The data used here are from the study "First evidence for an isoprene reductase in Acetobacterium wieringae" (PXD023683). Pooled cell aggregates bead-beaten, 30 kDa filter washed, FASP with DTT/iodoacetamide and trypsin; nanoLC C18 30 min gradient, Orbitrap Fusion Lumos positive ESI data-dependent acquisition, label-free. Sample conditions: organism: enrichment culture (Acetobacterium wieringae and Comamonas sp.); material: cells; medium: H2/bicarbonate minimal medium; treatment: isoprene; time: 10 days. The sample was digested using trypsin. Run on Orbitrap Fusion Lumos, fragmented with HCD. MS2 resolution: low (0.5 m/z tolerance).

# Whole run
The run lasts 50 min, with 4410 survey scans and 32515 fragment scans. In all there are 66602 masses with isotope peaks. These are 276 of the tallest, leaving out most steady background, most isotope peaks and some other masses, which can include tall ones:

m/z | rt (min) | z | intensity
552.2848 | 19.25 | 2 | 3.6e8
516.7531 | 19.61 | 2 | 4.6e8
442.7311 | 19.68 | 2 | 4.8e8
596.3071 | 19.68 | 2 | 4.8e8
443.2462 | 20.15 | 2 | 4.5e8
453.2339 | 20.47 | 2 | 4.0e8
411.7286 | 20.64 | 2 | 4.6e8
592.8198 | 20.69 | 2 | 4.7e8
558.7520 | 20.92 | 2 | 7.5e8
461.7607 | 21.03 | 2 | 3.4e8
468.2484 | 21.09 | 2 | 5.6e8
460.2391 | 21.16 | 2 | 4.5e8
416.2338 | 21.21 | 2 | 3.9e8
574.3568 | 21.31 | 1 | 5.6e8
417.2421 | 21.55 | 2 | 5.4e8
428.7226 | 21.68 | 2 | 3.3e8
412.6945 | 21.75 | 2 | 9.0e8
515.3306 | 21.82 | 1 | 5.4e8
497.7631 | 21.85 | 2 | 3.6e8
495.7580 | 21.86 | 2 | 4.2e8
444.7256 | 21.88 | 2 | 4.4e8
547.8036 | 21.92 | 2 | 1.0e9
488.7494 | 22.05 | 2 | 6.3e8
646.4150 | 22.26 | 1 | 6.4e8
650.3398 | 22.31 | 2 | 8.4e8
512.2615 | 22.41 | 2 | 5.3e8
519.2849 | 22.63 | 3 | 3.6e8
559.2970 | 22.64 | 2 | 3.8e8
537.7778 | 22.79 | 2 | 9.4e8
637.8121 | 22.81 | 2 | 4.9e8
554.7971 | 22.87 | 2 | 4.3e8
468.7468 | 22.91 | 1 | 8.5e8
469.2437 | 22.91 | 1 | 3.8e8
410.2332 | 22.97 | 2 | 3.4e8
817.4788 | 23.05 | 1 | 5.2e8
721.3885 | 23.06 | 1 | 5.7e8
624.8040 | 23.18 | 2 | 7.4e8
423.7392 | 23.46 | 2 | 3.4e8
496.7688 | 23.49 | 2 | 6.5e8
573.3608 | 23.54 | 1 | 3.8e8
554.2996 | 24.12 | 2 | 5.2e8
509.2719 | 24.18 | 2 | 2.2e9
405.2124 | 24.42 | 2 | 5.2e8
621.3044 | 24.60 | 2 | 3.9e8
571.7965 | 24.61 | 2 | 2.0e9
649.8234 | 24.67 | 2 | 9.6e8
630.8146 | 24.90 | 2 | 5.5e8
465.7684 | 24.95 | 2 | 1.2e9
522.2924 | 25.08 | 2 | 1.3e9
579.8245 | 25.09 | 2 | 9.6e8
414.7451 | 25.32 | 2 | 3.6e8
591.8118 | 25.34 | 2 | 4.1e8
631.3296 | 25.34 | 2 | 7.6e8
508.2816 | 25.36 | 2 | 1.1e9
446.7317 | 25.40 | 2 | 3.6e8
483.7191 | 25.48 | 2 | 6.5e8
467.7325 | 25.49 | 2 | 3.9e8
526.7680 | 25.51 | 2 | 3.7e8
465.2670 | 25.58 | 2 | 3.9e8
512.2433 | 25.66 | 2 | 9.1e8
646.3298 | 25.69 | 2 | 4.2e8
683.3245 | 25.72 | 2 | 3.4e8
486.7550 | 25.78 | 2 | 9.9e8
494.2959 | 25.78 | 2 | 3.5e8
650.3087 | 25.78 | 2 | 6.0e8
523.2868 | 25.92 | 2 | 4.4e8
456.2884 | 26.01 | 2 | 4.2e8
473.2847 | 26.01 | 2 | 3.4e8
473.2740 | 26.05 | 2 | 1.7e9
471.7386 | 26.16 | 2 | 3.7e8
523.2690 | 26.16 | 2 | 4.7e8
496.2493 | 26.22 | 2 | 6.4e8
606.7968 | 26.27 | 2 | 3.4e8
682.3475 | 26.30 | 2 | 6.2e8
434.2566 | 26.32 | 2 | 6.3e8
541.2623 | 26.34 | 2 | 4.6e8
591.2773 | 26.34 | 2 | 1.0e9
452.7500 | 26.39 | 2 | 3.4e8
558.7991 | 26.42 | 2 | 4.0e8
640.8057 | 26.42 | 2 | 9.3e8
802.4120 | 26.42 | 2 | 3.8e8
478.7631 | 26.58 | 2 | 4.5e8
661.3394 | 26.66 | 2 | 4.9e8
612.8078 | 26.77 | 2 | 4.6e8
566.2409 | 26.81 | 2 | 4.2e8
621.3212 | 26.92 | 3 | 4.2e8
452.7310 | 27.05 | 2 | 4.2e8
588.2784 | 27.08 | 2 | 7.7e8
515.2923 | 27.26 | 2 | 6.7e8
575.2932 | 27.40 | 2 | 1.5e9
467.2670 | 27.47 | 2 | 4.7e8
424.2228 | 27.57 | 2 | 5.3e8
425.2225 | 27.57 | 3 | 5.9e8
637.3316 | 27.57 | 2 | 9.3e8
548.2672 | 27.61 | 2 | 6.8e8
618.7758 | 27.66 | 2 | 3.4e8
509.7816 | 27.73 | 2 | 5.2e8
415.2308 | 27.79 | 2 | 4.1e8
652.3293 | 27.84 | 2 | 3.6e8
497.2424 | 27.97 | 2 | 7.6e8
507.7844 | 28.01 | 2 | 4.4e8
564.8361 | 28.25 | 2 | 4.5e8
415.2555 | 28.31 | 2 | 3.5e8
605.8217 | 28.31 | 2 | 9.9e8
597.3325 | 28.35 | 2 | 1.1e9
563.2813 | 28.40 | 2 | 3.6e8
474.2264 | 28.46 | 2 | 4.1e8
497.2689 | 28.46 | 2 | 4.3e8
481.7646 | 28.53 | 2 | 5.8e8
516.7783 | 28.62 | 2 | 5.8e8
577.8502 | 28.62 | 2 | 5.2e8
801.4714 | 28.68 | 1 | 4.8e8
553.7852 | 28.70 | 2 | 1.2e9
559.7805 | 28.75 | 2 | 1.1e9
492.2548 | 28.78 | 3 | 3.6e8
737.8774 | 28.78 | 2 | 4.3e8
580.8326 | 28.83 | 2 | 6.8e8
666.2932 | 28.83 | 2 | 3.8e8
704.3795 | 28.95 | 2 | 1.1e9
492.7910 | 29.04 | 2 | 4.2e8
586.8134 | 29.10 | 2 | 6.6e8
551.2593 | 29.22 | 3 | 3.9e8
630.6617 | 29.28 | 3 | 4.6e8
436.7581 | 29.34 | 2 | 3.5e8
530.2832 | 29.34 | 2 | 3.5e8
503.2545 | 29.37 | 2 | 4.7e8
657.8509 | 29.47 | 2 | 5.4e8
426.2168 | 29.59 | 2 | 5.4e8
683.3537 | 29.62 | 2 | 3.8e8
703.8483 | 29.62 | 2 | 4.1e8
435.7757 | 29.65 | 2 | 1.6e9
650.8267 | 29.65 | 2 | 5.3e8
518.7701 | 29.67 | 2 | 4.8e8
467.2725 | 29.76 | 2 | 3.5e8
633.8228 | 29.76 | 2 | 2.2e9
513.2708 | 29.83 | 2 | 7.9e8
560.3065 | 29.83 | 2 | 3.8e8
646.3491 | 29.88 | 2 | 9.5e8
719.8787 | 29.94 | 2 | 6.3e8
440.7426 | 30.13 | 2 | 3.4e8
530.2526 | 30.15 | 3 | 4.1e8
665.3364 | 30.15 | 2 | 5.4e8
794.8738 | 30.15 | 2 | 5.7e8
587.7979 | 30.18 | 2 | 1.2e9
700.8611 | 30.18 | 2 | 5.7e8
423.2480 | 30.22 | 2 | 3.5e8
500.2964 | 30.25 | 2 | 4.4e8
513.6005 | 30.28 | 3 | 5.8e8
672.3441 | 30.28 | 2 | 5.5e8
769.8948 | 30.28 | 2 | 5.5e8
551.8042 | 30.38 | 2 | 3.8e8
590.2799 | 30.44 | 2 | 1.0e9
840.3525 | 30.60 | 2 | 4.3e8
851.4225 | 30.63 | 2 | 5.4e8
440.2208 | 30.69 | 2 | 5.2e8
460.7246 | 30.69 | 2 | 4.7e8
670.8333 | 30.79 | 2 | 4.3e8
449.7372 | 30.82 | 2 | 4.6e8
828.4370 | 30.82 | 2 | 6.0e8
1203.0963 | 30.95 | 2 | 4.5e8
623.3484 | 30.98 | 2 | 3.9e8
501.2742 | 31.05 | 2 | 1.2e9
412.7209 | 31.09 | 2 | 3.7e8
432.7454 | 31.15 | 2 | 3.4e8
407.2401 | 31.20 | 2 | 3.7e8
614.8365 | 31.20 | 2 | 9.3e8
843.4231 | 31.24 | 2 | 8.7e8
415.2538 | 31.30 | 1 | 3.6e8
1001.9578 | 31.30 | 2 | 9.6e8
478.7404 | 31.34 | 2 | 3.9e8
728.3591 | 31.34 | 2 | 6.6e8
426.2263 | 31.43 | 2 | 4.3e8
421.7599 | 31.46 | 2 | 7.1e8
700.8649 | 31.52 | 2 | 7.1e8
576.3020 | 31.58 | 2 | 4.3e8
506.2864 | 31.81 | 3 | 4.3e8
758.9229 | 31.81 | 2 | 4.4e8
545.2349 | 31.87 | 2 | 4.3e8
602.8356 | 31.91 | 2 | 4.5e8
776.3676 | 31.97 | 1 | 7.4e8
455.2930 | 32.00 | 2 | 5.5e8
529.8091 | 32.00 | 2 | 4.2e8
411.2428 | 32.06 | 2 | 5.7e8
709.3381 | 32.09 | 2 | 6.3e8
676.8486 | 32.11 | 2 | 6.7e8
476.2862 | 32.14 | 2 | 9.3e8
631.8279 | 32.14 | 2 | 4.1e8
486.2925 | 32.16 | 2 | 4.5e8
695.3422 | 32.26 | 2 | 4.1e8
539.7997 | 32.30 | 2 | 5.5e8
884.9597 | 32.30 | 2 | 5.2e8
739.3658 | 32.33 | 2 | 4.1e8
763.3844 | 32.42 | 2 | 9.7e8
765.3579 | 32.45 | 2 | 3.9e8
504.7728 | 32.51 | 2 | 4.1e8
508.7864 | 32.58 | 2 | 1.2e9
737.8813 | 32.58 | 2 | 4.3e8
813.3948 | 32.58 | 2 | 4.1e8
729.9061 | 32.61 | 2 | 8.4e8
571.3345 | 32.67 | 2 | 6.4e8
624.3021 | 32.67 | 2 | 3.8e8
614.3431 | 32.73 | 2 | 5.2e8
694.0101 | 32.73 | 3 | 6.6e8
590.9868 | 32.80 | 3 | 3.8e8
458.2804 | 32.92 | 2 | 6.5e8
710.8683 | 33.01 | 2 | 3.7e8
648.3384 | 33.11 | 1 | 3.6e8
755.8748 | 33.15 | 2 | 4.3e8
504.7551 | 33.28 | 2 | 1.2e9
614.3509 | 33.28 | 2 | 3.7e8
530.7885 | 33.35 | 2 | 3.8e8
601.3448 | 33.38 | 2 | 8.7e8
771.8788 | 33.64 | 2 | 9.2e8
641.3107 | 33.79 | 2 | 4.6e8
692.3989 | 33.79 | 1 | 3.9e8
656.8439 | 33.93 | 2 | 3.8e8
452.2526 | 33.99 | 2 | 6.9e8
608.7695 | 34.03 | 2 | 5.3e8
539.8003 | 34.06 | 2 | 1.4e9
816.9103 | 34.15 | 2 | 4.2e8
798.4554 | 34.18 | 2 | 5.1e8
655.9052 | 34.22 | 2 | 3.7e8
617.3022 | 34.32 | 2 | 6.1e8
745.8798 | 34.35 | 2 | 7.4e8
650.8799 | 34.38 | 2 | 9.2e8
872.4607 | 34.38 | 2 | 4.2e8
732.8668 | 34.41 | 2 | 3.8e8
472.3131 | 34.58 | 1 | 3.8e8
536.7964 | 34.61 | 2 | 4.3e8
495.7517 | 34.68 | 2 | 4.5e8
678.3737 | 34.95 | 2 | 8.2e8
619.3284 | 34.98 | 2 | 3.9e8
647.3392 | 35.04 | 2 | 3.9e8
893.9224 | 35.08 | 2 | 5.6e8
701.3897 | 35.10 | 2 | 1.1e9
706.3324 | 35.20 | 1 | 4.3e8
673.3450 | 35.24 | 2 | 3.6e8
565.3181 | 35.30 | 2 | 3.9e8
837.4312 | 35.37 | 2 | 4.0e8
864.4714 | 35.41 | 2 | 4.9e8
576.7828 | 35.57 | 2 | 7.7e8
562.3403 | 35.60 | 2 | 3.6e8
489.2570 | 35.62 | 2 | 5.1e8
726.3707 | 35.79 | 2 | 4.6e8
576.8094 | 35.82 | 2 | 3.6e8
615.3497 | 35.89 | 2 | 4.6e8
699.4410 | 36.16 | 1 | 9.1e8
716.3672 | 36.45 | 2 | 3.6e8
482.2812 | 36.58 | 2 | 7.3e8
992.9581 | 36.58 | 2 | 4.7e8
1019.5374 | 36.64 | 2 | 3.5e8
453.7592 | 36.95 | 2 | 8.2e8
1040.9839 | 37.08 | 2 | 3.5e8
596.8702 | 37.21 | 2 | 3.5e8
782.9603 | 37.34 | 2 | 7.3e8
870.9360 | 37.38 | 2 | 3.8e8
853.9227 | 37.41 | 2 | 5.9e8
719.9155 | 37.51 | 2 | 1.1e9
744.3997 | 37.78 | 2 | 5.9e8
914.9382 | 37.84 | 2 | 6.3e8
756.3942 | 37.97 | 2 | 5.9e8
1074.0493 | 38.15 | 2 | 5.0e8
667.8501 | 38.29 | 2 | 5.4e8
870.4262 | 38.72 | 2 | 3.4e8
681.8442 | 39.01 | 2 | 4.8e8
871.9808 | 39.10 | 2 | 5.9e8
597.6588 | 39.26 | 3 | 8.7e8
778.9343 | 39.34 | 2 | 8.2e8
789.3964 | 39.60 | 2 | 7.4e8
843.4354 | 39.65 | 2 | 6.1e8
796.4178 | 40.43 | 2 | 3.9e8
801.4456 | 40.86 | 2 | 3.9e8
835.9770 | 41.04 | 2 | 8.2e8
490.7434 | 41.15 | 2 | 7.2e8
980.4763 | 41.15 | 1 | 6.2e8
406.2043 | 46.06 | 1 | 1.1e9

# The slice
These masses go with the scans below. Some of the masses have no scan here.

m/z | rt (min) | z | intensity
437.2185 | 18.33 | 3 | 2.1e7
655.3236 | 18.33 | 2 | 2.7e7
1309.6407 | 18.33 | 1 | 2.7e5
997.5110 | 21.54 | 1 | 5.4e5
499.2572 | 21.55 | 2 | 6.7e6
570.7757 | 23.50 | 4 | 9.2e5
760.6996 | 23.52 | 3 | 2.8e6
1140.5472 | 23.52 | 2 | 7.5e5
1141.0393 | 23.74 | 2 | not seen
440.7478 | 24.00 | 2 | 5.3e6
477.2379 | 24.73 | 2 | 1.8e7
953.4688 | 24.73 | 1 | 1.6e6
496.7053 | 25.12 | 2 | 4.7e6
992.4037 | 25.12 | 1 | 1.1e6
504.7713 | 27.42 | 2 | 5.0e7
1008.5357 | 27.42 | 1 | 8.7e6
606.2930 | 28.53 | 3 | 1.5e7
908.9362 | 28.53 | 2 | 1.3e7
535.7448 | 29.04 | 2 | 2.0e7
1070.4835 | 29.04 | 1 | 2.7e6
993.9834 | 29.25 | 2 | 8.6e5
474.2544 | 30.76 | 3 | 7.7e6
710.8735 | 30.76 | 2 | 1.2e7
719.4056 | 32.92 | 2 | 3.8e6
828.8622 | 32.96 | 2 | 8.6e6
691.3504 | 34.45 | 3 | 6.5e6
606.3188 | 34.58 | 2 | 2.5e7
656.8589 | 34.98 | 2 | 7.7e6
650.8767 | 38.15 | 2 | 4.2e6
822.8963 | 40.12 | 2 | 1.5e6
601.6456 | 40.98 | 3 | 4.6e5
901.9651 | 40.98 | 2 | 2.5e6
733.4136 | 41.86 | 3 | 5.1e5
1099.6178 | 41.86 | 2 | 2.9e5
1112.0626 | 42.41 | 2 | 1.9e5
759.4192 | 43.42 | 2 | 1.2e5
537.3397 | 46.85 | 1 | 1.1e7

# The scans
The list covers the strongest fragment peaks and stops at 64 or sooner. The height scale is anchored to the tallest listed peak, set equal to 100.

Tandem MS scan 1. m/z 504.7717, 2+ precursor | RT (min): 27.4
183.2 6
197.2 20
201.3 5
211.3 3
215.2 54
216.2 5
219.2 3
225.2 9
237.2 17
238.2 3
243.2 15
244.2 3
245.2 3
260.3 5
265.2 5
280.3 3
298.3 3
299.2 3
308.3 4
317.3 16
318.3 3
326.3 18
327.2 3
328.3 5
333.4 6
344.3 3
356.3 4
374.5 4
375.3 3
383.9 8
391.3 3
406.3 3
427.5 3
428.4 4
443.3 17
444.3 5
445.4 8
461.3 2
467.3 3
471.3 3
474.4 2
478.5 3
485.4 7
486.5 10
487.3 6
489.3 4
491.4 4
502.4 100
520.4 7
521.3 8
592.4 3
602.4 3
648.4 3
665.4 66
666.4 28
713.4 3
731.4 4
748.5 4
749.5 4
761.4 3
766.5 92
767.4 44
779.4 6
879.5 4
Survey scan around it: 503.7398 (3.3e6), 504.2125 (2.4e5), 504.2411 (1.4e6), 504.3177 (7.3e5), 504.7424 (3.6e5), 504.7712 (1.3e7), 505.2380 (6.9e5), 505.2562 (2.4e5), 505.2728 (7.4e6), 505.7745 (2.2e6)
Putative peptide: ELTYGQGIK (very high, 99%)
Ions assigned:
502.4	y5
766.5	y7
665.4	y6
215.2	a2
767.4	y7 M+1
666.4	y6 M+1
326.3	b3-H2O
317.3	y3
243.2	b2
225.2	b2-H2O
445.4	y4
485.4	y5-NH3
260.3	y2
879.5	y8
731.4	b7-H2O
748.5	y7-H2O
489.3	b4-H2O
648.4	y6-NH3
344.3	b3

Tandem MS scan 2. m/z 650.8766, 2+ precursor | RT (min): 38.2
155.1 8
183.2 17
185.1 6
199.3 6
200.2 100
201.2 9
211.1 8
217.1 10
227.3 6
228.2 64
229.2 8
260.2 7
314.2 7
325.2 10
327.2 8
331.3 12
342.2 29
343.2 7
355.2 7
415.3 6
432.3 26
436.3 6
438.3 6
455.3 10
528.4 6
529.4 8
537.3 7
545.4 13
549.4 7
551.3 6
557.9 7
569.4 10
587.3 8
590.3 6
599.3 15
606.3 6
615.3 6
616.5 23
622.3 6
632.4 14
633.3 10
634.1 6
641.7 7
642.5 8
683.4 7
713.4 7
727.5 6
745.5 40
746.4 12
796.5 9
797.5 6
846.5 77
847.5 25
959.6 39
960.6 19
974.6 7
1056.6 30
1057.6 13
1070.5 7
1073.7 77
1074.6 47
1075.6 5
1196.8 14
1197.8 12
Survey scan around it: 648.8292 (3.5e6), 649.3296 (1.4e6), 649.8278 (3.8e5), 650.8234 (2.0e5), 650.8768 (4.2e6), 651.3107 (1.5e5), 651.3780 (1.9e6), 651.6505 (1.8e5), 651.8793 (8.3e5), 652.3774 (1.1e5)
Putative peptide: NLNLTEAITAIK (very high, 99%)
Ions assigned:
200.2	a2
846.5	y8
1073.7	y10
228.2	b2
1074.6	y10 M+1
745.5	y7
959.6	y9
1056.6	y10-NH3
342.2	b3
432.3	y4
847.5	y8 M+1
616.5	y6
960.6	y9 M+1
545.4	y5
1057.6	y10-NH3 M+1
331.3	y3
746.4	y7 M+1
325.2	b3-NH3
455.3	b4
211.1	b2-NH3
260.2	y2
537.3	y10²⁺
415.3	y4-NH3
438.3	b4-NH3
727.5	y7-H2O

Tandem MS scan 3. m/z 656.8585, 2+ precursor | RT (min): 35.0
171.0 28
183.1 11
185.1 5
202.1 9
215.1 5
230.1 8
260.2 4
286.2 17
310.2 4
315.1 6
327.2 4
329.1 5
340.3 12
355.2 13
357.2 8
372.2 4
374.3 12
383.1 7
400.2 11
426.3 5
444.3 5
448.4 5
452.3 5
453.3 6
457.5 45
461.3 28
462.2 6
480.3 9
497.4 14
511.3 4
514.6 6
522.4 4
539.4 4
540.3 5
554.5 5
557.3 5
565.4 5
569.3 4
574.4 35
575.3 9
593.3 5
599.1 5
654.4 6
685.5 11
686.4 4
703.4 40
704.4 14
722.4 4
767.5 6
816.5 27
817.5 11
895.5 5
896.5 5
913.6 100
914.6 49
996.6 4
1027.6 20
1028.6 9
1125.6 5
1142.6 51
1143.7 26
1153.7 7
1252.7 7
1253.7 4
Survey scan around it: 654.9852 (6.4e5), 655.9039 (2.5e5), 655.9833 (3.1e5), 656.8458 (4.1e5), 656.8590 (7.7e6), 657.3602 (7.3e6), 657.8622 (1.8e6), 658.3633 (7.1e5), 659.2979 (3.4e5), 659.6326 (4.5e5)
Putative peptide: AVDNPLELSNLK (very high, 99%)
Ions assigned:
913.6	y8
1142.6	y10
914.6	y8 M+1
457.5	y8²⁺
703.4	y6
574.4	y5
461.3	y4
171.0	b2
816.5	y7
1143.7	y10 M+1
1027.6	y9
286.2	b3
497.4	b5
704.4	y6 M+1
374.3	y3
817.5	y7 M+1
685.5	y6-H2O
400.2	b4
575.3	y5 M+1
1028.6	y9 M+1
480.3	b5-NH3
357.2	y3-NH3
383.1	b4-NH3
514.6	y9²⁺
462.2	y4 M+1
444.3	y4-NH3
896.5	y8-NH3
557.3	y5-NH3
593.3	b6-NH3
1125.6	y10-NH3
895.5	y8-H2O
260.2	y2
372.2	a4
722.4	b7-NH3

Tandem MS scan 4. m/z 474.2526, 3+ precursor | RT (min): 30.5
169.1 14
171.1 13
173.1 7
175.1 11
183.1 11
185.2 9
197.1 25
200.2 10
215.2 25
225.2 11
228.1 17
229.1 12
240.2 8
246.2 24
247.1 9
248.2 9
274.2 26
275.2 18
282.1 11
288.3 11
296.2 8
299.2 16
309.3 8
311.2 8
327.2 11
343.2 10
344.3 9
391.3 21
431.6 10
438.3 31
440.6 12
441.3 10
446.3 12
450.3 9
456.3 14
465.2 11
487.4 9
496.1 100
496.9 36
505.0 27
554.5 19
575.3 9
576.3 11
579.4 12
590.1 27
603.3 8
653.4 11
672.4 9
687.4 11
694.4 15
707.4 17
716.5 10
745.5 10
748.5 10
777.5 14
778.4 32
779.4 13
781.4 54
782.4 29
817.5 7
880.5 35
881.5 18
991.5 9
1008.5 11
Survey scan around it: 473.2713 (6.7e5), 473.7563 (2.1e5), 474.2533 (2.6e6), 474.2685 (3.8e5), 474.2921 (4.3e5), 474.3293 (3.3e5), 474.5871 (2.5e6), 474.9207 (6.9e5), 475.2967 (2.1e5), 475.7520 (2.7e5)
Putative peptide: ELAVQVSDEFRK (very high, 99%)
Ions assigned:
496.1	y8-H2O²⁺
781.4	y6
880.5	y7
782.4	y6 M+1
505.0	y8²⁺
590.1	y10²⁺
215.2	a2
391.3	y6²⁺
554.5	y9²⁺
881.5	y7 M+1
694.4	y5
579.4	y4
440.6	y7²⁺
225.2	b2-H2O
1008.5	y8
450.3	y3
296.2	b3-H2O

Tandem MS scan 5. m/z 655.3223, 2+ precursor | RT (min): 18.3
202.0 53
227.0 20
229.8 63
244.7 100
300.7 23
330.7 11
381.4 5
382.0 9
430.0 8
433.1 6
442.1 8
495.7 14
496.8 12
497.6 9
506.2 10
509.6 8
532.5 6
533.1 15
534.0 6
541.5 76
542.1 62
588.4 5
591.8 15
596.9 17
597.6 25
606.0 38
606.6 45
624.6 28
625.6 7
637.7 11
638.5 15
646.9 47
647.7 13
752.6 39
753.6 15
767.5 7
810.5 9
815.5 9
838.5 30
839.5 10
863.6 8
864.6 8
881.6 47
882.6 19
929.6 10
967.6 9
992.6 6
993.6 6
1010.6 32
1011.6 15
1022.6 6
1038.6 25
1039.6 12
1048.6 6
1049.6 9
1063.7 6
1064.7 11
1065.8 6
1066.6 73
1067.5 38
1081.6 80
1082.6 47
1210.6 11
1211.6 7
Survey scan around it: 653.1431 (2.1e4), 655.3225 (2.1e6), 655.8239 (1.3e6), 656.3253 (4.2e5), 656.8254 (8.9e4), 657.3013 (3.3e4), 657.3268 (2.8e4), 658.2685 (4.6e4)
Putative peptide: VEAEEKENHPK (very high, 99%)
Ions assigned:
1081.6	y9
541.5	y9²⁺
1066.6	b9
881.6	y7
1082.6	y9 M+1
752.6	y6
1067.5	b9 M+1
606.0	y10²⁺
1010.6	y8
624.6	y5
1038.6	a9
882.6	y7 M+1
596.9	y10-H2O²⁺
753.6	y6 M+1
1011.6	y8 M+1
1210.6	y10
1064.7	y9-NH3
929.6	b8
815.5	b7
1049.6	b9-NH3
864.6	y7-NH3
863.6	y7-H2O
625.6	y5 M+1
1211.6	y10 M+1
1048.6	b9-H2O
532.5	y9-H2O²⁺
1063.7	y9-H2O
1065.8	y9-NH3 M+1
992.6	y8-H2O
381.4	y3

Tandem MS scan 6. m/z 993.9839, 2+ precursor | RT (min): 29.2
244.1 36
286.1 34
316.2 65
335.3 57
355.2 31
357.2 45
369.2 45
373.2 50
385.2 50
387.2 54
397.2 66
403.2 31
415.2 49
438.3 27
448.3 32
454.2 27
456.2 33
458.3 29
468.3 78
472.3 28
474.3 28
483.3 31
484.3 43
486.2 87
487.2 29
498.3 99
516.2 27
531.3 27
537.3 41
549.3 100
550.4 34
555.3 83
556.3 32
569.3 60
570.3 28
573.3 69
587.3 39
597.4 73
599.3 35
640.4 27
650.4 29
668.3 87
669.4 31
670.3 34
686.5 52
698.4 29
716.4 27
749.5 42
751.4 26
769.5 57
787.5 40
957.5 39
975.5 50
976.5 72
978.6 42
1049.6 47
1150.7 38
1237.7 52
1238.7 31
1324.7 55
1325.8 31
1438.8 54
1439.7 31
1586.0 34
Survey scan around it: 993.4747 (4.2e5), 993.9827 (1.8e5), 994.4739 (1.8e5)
Putative peptide: GTDQFNSSTATQTVTITSK (very high, 99%)
Ions assigned:
549.3	y5
335.3	y3
1324.7	y13
1438.8	y14
1237.7	y12
1049.6	y10
749.5	y7
978.6	y9
1150.7	y11
550.4	y5 M+1
1586.0	y15
448.3	y4
1325.8	y13 M+1
1439.7	y14 M+1
1238.7	y12 M+1
516.2	y10-H2O²⁺
531.3	b5-H2O or y5-H2O

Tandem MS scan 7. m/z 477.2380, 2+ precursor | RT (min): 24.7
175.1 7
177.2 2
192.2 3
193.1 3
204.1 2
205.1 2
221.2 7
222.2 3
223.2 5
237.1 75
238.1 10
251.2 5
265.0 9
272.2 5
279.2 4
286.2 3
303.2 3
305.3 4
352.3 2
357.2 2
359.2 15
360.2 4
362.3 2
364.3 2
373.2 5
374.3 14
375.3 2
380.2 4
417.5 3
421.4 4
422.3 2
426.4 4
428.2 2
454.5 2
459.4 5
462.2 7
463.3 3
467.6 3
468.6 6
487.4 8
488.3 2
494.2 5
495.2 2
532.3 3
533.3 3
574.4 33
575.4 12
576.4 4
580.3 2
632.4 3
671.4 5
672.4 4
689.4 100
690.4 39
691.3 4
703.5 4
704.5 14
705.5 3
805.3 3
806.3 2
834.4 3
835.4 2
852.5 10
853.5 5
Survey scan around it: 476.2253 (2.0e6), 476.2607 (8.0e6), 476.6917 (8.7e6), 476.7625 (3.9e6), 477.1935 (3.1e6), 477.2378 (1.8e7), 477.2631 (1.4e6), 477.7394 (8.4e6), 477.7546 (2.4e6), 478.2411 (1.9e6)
Putative peptide: TYDSLAQR (very high, 99%)
Ions assigned:
689.4	y6
237.1	a2
690.4	y6 M+1
574.4	y5
374.3	y3
575.4	y5 M+1
852.5	y7
265.0	b2
487.4	y4
175.1	y1
671.4	y6-H2O
853.5	y7 M+1
380.2	b3
286.2	y2-NH3
834.4	y7-H2O
303.2	y2
362.3	b3-H2O
357.2	y3-NH3
580.3	b5
375.3	y3 M+1
488.3	y4 M+1

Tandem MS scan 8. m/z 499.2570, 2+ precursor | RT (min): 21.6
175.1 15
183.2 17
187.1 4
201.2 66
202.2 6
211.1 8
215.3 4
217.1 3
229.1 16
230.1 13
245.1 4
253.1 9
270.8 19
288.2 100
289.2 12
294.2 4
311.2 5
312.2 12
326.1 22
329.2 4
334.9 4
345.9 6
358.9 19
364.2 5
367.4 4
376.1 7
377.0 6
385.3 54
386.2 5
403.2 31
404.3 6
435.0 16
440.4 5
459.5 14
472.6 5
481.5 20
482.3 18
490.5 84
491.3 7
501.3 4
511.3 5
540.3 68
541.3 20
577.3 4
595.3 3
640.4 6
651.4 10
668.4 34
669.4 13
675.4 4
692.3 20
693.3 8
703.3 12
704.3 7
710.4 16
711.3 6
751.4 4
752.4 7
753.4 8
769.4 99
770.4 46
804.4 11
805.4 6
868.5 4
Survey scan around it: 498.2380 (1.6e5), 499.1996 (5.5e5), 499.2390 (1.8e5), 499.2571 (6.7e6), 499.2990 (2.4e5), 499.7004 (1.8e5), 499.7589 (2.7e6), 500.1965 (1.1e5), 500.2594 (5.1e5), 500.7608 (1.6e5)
Putative peptide: EVTQHDLR (very high, 99%)
Ions assigned:
288.2	y2
769.4	y6
490.5	precursor-H2O²⁺
540.3	y4
201.2	a2
385.3	y6²⁺
770.4	y6 M+1
668.4	y5
403.2	y3
541.3	y4 M+1
692.3	b6-H2O
270.8	y4²⁺
435.0	y7²⁺
229.1	b2
710.4	b6
175.1	y1
669.4	y5 M+1
312.2	b3-H2O
651.4	y5-NH3
211.1	b2-H2O
752.4	y6-NH3
711.3	b6 M+1
404.3	y3 M+1
751.4	y6-H2O
868.5	y7
577.3	b5-H2O
595.3	b5

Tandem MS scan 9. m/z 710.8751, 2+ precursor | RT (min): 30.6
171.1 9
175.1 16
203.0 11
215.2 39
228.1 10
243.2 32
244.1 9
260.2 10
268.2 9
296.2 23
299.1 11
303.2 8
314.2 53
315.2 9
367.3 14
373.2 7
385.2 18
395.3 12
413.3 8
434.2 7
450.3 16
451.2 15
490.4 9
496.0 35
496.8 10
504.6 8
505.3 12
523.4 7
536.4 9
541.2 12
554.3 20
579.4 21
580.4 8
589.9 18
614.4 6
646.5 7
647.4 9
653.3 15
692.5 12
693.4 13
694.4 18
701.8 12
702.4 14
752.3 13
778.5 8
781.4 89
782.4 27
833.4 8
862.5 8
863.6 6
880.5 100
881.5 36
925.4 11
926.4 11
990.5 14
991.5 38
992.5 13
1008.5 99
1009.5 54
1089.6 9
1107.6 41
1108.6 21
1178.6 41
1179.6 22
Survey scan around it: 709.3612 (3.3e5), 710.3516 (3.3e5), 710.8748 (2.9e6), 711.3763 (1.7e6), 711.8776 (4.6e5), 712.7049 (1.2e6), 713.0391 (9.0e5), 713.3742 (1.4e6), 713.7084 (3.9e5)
Same neutral mass as scan 4, in a different charge state and at about the same time. Recurring here: scan 4's y3, y4, y5, y6, y7, y8, y9²⁺ and y10²⁺.
Putative peptide: ELAVQVSDEFRK (very high, 99%)
Ions assigned:
880.5	y7
1008.5	y8
781.4	y6
1009.5	y8 M+1
314.2	b3
1107.6	y9
1178.6	y10
215.2	a2
991.5	y8-NH3
881.5	y7 M+1
243.2	b2
782.4	y6 M+1
296.2	b3-H2O
1179.6	y10 M+1
579.4	y4
1108.6	y9 M+1
554.3	y9²⁺
589.9	y10²⁺
385.2	a4
694.4	y5
450.3	y3
990.5	y8-H2O
992.5	y8-NH3 M+1
701.8	precursor-H2O²⁺
395.3	b4-H2O
541.2	b5
1089.6	y9-H2O
413.3	b4
303.2	y2
862.5	y7-H2O
580.4	y4 M+1
646.5	y11²⁺
523.4	b5-H2O

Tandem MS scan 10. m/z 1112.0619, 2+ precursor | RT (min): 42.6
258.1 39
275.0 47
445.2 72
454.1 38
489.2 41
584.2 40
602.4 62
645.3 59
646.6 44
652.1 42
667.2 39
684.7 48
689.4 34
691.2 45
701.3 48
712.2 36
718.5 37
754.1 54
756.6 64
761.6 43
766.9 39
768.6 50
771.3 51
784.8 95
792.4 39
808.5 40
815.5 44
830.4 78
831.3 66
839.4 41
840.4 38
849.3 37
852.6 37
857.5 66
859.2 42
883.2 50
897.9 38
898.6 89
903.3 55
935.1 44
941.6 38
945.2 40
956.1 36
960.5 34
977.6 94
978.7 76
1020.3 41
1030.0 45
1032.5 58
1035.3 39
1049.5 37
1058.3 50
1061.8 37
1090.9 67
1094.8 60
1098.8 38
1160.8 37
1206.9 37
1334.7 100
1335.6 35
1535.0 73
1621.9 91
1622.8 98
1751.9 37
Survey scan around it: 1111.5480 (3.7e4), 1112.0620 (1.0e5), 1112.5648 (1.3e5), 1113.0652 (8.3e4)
Putative peptide: DSTQGISSLEDLFGQTVAVQK (very high, 99%)
Ions assigned:
1334.7	y12
1622.8	y15 M+1
977.6	y9
1621.9	y15
830.4	y8
1535.0	y14
445.2	y4
1090.9	y10
602.4	b6
645.3	y6
275.0	y2
489.2	b5
584.2	b6-H2O
1335.6	y12 M+1
689.4	b7

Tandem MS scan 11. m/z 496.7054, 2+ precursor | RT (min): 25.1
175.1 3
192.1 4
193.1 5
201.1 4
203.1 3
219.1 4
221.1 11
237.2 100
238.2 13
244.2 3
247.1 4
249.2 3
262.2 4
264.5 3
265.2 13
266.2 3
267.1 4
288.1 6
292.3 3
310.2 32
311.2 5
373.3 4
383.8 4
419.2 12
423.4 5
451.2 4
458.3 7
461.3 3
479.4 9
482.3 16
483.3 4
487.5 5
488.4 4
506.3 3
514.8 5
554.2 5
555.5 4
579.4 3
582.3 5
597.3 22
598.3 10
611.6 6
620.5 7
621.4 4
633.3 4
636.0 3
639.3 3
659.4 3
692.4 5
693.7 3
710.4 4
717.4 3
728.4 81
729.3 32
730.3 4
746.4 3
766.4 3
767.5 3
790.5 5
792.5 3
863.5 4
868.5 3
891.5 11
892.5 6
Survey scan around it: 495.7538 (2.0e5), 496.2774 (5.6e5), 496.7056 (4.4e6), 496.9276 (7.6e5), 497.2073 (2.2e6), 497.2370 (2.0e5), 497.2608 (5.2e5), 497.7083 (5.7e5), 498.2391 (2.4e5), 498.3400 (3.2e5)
Putative peptide: TYMDGDYK (very high, 99%)
Ions assigned:
237.2	a2
728.4	y6
310.2	y2
729.3	y6 M+1
597.3	y5
482.3	y4
265.2	b2
891.5	y7
598.3	y5 M+1
892.5	y7 M+1
247.1	b2-H2O
710.4	y6-H2O
292.3	y2-H2O
579.4	y5-H2O

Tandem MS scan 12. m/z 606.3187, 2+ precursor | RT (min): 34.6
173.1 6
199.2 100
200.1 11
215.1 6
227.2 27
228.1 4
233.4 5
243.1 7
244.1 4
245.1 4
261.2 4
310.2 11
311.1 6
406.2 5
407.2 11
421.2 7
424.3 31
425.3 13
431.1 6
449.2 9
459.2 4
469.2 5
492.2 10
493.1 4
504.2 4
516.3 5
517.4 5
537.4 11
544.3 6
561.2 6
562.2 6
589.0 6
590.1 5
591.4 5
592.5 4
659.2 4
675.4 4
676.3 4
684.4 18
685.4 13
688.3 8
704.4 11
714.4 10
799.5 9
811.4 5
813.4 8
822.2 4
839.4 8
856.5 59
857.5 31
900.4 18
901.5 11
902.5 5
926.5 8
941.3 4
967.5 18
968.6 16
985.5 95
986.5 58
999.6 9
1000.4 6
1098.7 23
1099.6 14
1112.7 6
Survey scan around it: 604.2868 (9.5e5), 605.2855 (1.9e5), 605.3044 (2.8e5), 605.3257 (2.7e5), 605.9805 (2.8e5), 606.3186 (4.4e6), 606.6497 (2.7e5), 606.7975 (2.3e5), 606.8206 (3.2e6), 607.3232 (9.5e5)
Putative peptide: LLEGDFINYK (very high, 99%)
Ions assigned:
199.2	a2
985.5	y8
856.5	y7
986.5	y8 M+1
424.3	y3
857.5	y7 M+1
227.2	b2
1098.7	y9
967.5	y8-H2O
684.4	y5
1099.6	y9 M+1
425.3	y3 M+1
310.2	y2
537.4	y4
407.2	y3-NH3
799.5	y6
839.4	y7-NH3
406.2	y3-H2O
902.5	b8
675.4	b6

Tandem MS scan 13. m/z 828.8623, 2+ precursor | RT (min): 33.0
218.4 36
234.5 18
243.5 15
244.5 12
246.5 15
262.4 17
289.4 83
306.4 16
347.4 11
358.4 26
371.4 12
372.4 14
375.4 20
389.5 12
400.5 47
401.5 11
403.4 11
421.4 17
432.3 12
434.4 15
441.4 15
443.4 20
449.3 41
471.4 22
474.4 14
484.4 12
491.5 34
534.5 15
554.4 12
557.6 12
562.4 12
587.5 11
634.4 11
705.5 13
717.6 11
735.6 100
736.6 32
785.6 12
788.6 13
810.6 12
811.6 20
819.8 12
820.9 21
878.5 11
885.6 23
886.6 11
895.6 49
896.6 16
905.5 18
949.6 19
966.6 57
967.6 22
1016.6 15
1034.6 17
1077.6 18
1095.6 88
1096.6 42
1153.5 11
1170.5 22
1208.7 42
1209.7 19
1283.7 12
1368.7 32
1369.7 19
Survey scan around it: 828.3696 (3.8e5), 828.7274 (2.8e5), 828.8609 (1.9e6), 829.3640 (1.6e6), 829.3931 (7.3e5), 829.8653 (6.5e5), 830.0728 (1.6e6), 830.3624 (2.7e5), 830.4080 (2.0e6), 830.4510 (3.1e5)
Putative peptide: C[Carbamidomethyl]GAC[Carbamidomethyl]IEAC[Carbamidomethyl]PFGSISK (very high, 99%)
Ions assigned:
735.6	y7
1095.6	y10
289.4	b3
966.6	y9
895.6	y8
1096.6	y10 M+1
1208.7	y11
449.3	b4
491.5	y5
736.6	y7 M+1
1368.7	y12
967.6	y9 M+1
1209.7	y11 M+1
1369.7	y12 M+1
949.6	y9-NH3
1077.6	y10-H2O
421.4	a4
896.6	y8 M+1
434.4	y4
474.4	y5-NH3
562.4	b5
347.4	y3
878.5	y8-NH3

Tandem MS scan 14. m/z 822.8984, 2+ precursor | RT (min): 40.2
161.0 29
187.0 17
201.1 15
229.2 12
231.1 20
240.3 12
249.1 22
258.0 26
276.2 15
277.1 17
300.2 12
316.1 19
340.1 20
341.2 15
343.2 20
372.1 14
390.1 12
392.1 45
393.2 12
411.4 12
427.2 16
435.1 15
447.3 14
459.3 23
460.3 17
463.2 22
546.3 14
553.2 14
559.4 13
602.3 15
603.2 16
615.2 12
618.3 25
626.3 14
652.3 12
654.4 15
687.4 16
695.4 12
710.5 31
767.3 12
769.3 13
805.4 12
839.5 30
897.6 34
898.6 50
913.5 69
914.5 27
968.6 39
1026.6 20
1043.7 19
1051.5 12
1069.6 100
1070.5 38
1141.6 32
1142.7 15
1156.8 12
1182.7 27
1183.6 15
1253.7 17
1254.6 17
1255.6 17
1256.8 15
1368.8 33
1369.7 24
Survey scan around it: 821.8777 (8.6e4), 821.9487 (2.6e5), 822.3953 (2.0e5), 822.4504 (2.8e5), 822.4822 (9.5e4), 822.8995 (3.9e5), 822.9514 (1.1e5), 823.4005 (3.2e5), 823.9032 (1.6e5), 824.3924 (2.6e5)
Putative peptide: FEDAITEEFFLQR (very high, 99%)
Ions assigned:
1069.6	y8
392.1	b3
968.6	y7
1070.5	y8 M+1
1368.8	y11
710.5	y5
839.5	y6
1182.7	y9
1369.7	y11 M+1
463.2	b4
249.1	a2
1253.7	y10
1254.6	y10 M+1
277.1	b2
1183.6	y9 M+1
393.2	b3 M+1

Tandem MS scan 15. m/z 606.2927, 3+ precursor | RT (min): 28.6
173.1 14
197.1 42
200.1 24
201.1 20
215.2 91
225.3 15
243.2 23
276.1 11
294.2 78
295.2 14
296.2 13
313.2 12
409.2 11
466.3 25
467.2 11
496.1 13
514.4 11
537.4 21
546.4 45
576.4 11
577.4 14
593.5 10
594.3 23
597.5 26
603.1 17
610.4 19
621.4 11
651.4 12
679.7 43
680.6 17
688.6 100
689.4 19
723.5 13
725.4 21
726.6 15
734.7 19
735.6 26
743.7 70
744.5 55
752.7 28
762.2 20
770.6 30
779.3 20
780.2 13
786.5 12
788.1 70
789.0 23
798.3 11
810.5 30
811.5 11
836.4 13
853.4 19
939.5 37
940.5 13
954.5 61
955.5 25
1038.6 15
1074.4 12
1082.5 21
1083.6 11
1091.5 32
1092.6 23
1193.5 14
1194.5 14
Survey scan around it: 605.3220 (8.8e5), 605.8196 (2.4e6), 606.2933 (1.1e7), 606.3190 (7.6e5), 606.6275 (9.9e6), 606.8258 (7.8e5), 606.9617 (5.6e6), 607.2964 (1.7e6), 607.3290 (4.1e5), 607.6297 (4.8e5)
Putative peptide: ELAQGNLHTQMQGDFK (very high, 99%)
Ions assigned:
688.6	y12²⁺
215.2	a2
294.2	y2
788.1	y14²⁺
954.5	y8
546.4	y9²⁺
1091.5	y9
752.7	y13²⁺
955.5	y8 M+1
466.3	y4
243.2	b2
594.3	y5
725.4	y6
853.4	y7
603.1	y10²⁺
409.2	y3
467.2	y4 M+1

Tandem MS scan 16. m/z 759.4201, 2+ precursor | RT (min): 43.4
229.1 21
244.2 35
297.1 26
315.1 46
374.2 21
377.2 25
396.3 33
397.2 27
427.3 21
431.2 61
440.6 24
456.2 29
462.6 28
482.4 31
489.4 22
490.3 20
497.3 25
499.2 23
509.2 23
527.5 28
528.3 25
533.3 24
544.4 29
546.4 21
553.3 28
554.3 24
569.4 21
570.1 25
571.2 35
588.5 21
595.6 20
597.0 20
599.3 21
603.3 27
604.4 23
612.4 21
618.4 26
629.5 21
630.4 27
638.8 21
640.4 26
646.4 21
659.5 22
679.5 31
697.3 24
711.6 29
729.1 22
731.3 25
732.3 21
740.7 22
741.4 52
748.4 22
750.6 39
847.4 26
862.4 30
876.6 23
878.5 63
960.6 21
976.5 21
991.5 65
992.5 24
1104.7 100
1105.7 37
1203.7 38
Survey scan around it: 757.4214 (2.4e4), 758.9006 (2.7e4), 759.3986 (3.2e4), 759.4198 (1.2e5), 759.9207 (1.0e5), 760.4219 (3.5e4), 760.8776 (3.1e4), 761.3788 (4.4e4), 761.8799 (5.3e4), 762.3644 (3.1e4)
Putative peptide: ENAVLIFQLIDSR (very high, 99%)
Ions assigned:
1104.7	y9
991.5	y8
878.5	y7
315.1	b3
750.6	precursor-H2O²⁺
1203.7	y10
1105.7	y9 M+1
244.2	b2
396.3	b4-H2O
527.5	b5
603.3	y5
297.1	b3-H2O
640.4	b6
377.2	y3
731.3	y6
992.5	y8 M+1
509.2	b5-H2O
612.4	a6
490.3	y4

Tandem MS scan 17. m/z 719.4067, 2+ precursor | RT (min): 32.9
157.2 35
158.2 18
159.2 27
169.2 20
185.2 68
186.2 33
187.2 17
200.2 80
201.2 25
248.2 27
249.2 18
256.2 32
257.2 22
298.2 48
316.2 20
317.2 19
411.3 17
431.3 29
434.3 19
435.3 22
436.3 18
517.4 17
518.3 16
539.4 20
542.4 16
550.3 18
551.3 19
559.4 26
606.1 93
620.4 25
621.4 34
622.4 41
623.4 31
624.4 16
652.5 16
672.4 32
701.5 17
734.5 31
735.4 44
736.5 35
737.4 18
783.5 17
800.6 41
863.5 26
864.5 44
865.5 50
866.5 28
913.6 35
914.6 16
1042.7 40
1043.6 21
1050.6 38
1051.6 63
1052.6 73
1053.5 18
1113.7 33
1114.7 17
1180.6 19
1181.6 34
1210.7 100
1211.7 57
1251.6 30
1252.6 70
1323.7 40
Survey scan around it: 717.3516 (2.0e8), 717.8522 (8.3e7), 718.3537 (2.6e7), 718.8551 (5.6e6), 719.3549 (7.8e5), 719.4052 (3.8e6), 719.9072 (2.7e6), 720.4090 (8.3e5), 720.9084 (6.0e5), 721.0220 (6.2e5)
Putative peptide: NIPAEIQIQGNIK (very high, 99%)
Ions assigned:
1210.7	y11
606.1	y11²⁺
200.2	a2
1211.7	y11 M+1
800.6	y7
1042.7	y9
1323.7	y12
913.6	y8
621.4	b6-NH3
1113.7	y10
672.4	y6
431.3	y4
559.4	y5
620.4	b6-H2O
1043.6	y9 M+1
1114.7	y10 M+1
783.5	y7-NH3
914.6	y8 M+1
542.4	y5-NH3

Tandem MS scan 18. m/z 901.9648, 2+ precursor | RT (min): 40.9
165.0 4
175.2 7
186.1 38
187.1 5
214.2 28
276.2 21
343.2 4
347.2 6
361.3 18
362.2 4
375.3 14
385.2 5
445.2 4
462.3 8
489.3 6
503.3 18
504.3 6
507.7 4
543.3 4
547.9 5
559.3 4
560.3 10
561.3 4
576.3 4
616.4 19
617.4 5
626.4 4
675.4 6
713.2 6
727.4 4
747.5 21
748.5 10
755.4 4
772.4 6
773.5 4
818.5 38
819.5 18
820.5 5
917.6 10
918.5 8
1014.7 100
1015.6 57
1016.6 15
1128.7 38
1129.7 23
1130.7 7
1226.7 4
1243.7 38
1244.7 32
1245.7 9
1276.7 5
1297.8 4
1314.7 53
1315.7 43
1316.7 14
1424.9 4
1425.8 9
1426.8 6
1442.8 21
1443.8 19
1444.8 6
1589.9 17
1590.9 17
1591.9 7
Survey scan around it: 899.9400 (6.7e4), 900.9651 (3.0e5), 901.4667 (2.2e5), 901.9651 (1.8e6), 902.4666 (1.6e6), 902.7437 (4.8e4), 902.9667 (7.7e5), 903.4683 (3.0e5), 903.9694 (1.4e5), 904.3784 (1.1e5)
Putative peptide: NVFQADNPVAMIQSIR (very high, 99%)
Ions assigned:
1014.7	y9
1015.6	y9 M+1
1314.7	y12
1315.7	y12 M+1
1128.7	y10
818.5	y7
1243.7	y11
186.1	a2
1244.7	y11 M+1
214.2	b2
1129.7	y10 M+1
1442.8	y13
747.5	y6
616.4	y5
1443.8	y13 M+1
503.3	y4
819.5	y7 M+1
361.3	b3
1589.9	y14
1590.9	y14 M+1
375.3	y3
748.5	y6 M+1
917.6	y8
560.3	b5
1425.8	y13-NH3
175.2	y1
504.3	y4 M+1
675.4	b6
772.4	b7-NH3
1426.8	y13-NH3 M+1
489.3	b4
617.4	y5 M+1
362.2	b3 M+1
343.2	b3-H2O
1297.8	y12-NH3
543.3	b5-NH3
1226.7	y11-NH3
561.3	b5 M+1
1424.9	y13-H2O

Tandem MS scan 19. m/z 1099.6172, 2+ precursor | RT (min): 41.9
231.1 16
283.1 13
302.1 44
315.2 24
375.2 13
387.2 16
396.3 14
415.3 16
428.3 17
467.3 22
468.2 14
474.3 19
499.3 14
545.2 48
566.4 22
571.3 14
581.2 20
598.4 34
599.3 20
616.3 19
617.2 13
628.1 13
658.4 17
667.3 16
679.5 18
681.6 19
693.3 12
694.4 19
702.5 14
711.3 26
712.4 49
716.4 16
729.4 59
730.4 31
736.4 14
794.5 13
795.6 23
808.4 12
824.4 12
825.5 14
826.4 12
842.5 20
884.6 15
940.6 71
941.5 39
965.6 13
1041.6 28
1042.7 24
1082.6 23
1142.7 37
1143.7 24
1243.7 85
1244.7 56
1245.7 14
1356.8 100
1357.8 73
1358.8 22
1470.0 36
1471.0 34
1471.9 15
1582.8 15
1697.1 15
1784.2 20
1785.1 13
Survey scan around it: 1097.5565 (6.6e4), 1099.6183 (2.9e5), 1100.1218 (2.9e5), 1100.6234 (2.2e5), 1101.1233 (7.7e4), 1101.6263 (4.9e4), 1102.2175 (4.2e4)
Putative peptide: TEAISNLIITTTPNAIAVLDK (very high, 99%)
Ions assigned:
1356.8	y13
1243.7	y12
1357.8	y13 M+1
940.6	y9
729.4	y7 or b7
1244.7	y12 M+1
712.4	b7-NH3
545.2	y5
302.1	b3
941.5	y9 M+1
1142.7	y11
1470.0	y14
598.4	b6-H2O
1471.0	y14 M+1
1041.6	y10
711.3	b7-H2O
1143.7	y11 M+1
1784.2	y17
842.5	b8
474.3	y4
616.3	b6
658.4	y6
415.3	b4
231.1	b2
1697.1	y16
825.5	b8-NH3 or y8-H2O
1785.1	y17 M+1
375.2	y3

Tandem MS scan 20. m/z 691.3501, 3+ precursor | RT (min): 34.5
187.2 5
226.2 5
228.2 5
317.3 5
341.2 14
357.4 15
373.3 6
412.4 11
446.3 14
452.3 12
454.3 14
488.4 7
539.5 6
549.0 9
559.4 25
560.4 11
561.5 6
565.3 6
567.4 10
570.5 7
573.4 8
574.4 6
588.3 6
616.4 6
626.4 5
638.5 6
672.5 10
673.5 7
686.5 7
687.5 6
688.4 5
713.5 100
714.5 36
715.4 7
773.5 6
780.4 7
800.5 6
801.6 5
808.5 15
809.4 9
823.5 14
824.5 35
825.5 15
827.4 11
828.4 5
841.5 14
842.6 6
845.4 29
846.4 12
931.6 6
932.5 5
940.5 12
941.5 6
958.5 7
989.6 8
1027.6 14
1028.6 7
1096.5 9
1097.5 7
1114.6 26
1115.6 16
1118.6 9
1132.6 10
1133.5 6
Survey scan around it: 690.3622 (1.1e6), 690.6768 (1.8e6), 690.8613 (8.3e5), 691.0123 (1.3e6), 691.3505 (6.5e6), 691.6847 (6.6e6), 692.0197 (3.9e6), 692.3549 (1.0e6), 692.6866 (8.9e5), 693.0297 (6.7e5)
Putative peptide: EKIEDDDLSSVQPQDLLK (very high, 99%)
Ions assigned:
713.5	y6
714.5	y6 M+1
824.5	y7-NH3
845.4	b7
1114.6	y10
1115.6	y10 M+1
825.5	y7-NH3 M+1
357.4	y6²⁺
1027.6	y9
823.5	y7-H2O
841.5	y7
846.4	b7 M+1
940.5	y8
827.4	b7-H2O
1132.6	b10
549.0	y10-H2O²⁺
958.5	b8
1028.6	y9 M+1
488.4	y4
842.6	y7 M+1
1133.5	b10 M+1
373.3	y3
187.2	y3²⁺

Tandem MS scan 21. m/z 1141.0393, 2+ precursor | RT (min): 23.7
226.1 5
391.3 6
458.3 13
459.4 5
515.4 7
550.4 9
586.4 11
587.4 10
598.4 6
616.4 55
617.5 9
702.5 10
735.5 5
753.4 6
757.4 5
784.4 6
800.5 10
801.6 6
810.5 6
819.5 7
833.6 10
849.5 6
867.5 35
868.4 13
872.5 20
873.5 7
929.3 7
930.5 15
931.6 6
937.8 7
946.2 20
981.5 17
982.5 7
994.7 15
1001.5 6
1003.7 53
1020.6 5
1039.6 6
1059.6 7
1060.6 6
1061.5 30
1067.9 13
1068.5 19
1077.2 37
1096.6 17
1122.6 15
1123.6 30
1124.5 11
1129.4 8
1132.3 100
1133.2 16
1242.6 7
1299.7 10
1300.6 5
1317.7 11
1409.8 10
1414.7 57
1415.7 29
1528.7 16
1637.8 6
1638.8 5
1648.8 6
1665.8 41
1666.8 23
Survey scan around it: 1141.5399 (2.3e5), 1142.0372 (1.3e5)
Putative peptide: RGTALEEDEQLGN[Deamidated]NHPKDEK (very high, 98%)
Ions assigned:
1132.3	precursor-H2O²⁺
1414.7	b13
616.4	y5
1003.7	b18²⁺
1665.8	b15
867.5	y7
1415.7	b13 M+1
1666.8	b15 M+1
946.2	b17²⁺
872.5	b8
1528.7	b14
994.7	b18-H2O²⁺
868.4	y7 M+1
833.6	b15²⁺
1299.7	b12
1409.8	y12
617.5	y5 M+1
873.5	b8 M+1
1242.6	b11
982.5	y8
598.4	y5-H2O
1001.5	b9
753.4	y6
1648.8	b15-NH3
1039.6	y9
849.5	y7-H2O
391.3	y3
1637.8	a15
1300.6	b12 M+1
757.4	b7
735.5	y6-H2O

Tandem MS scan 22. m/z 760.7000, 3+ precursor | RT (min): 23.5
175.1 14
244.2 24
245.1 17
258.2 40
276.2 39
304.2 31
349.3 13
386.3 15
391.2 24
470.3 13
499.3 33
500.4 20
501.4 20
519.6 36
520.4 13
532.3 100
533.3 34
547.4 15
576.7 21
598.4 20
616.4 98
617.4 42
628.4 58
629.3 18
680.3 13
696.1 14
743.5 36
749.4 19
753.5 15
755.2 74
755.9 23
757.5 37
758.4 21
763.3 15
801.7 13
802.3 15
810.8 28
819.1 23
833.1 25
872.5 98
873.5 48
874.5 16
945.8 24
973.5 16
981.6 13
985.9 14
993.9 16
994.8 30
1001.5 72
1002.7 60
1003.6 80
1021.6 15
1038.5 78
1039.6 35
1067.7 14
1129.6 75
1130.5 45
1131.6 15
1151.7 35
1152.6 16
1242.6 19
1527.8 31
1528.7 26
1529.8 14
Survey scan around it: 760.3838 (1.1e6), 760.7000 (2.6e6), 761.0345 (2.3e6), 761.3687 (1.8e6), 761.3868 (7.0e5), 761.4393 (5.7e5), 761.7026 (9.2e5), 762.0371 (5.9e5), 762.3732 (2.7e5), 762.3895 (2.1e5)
Against scan 21, this peptide measures about 0.99 Da lighter. The peaks in common include scan 21's b7, b8, b9, b11, b17²⁺, y3, y5 and y6.
Putative peptide: RGTALEEDEQLGNNHPKDEK (very high, 99%)
Ions assigned:
616.4	y5
872.5	b8
1038.5	y9
1129.6	b10
1001.5	b9
628.4	b6
873.5	b8 M+1
1130.5	b10 M+1
617.4	y5 M+1
276.2	y2
757.5	b7
1039.6	y9 M+1
1151.7	y10
499.3	b5
1527.8	b14
1528.7	b14 M+1
833.1	b15²⁺
945.8	b17²⁺
391.2	y3
758.4	b7 M+1
576.7	y10²⁺
598.4	y5-H2O
1242.6	b11
629.3	b6 M+1
1152.6	y10 M+1
973.5	a9
753.5	y6
386.3	b4
1021.6	y9-NH3
1067.7	b19²⁺
696.1	y12-H2O²⁺
981.6	y8
470.3	y12³⁺

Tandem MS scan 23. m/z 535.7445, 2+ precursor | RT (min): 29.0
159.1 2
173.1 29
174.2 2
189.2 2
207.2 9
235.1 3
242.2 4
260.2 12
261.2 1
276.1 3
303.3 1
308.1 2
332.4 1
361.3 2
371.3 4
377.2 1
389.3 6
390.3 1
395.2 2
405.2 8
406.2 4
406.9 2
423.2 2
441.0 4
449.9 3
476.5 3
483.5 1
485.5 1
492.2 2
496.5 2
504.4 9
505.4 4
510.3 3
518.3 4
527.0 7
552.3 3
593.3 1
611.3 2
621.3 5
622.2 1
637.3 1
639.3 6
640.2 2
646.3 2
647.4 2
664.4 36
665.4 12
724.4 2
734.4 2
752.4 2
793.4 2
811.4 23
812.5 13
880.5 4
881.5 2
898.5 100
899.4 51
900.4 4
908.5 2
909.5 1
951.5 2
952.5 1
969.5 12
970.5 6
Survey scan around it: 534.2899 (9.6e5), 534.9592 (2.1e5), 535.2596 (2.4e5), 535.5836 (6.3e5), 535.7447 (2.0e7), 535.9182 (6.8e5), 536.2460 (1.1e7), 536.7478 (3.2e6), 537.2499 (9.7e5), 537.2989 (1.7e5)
Putative peptide: TASFC[Carbamidomethyl]DELK (very high, 99%)
Ions assigned:
898.5	y7
899.4	y7 M+1
664.4	y5
173.1	b2
811.4	y6
812.5	y6 M+1
665.4	y5 M+1
260.2	b3 or y2
969.5	y8
504.4	y4
970.5	y8 M+1
880.5	y7-H2O
371.3	y3-H2O
449.9	y7²⁺
647.4	y5-NH3

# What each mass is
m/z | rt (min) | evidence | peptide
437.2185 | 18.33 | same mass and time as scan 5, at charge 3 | VEAEEKENHPK
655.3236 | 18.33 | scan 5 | VEAEEKENHPK
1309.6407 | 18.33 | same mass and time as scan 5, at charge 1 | VEAEEKENHPK
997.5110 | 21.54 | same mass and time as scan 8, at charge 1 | EVTQHDLR
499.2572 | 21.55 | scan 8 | EVTQHDLR
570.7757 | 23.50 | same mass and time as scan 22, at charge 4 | RGTALEEDEQLGNNHPKDEK
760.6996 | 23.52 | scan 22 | RGTALEEDEQLGNNHPKDEK
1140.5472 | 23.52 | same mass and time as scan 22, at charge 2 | RGTALEEDEQLGNNHPKDEK
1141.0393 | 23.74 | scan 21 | RGTALEEDEQLGN[Deamidated]NHPKDEK
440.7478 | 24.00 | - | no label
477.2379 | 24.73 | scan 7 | TYDSLAQR
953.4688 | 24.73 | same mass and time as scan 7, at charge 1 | TYDSLAQR
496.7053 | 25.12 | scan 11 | TYMDGDYK
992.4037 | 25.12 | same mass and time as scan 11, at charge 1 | TYMDGDYK
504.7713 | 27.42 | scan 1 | ELTYGQGIK
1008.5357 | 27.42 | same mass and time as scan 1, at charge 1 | ELTYGQGIK
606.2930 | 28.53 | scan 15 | ELAQGNLHTQMQGDFK
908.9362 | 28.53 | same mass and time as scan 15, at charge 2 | ELAQGNLHTQMQGDFK
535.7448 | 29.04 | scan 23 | TASFC[Carbamidomethyl]DELK
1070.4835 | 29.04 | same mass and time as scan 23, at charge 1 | TASFC[Carbamidomethyl]DELK
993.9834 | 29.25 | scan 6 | GTDQFNSSTATQTVTITSK
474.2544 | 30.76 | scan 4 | ELAVQVSDEFRK
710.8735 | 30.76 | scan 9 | ELAVQVSDEFRK
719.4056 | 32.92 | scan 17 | NIPAEIQIQGNIK
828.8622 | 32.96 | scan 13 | C[Carbamidomethyl]GAC[Carbamidomethyl]IEAC[Carbamidomethyl]PFGSISK
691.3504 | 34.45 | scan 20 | EKIEDDDLSSVQPQDLLK
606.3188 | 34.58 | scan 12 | LLEGDFINYK
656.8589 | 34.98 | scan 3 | AVDNPLELSNLK
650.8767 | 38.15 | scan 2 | NLNLTEAITAIK
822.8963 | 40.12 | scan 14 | FEDAITEEFFLQR
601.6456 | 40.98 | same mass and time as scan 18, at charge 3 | NVFQADNPVAMIQSIR
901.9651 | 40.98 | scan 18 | NVFQADNPVAMIQSIR
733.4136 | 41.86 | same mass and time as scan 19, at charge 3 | TEAISNLIITTTPNAIAVLDK
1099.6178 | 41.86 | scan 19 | TEAISNLIITTTPNAIAVLDK
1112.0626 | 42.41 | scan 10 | DSTQGISSLEDLFGQTVAVQK
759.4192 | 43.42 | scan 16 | ENAVLIFQLIDSR
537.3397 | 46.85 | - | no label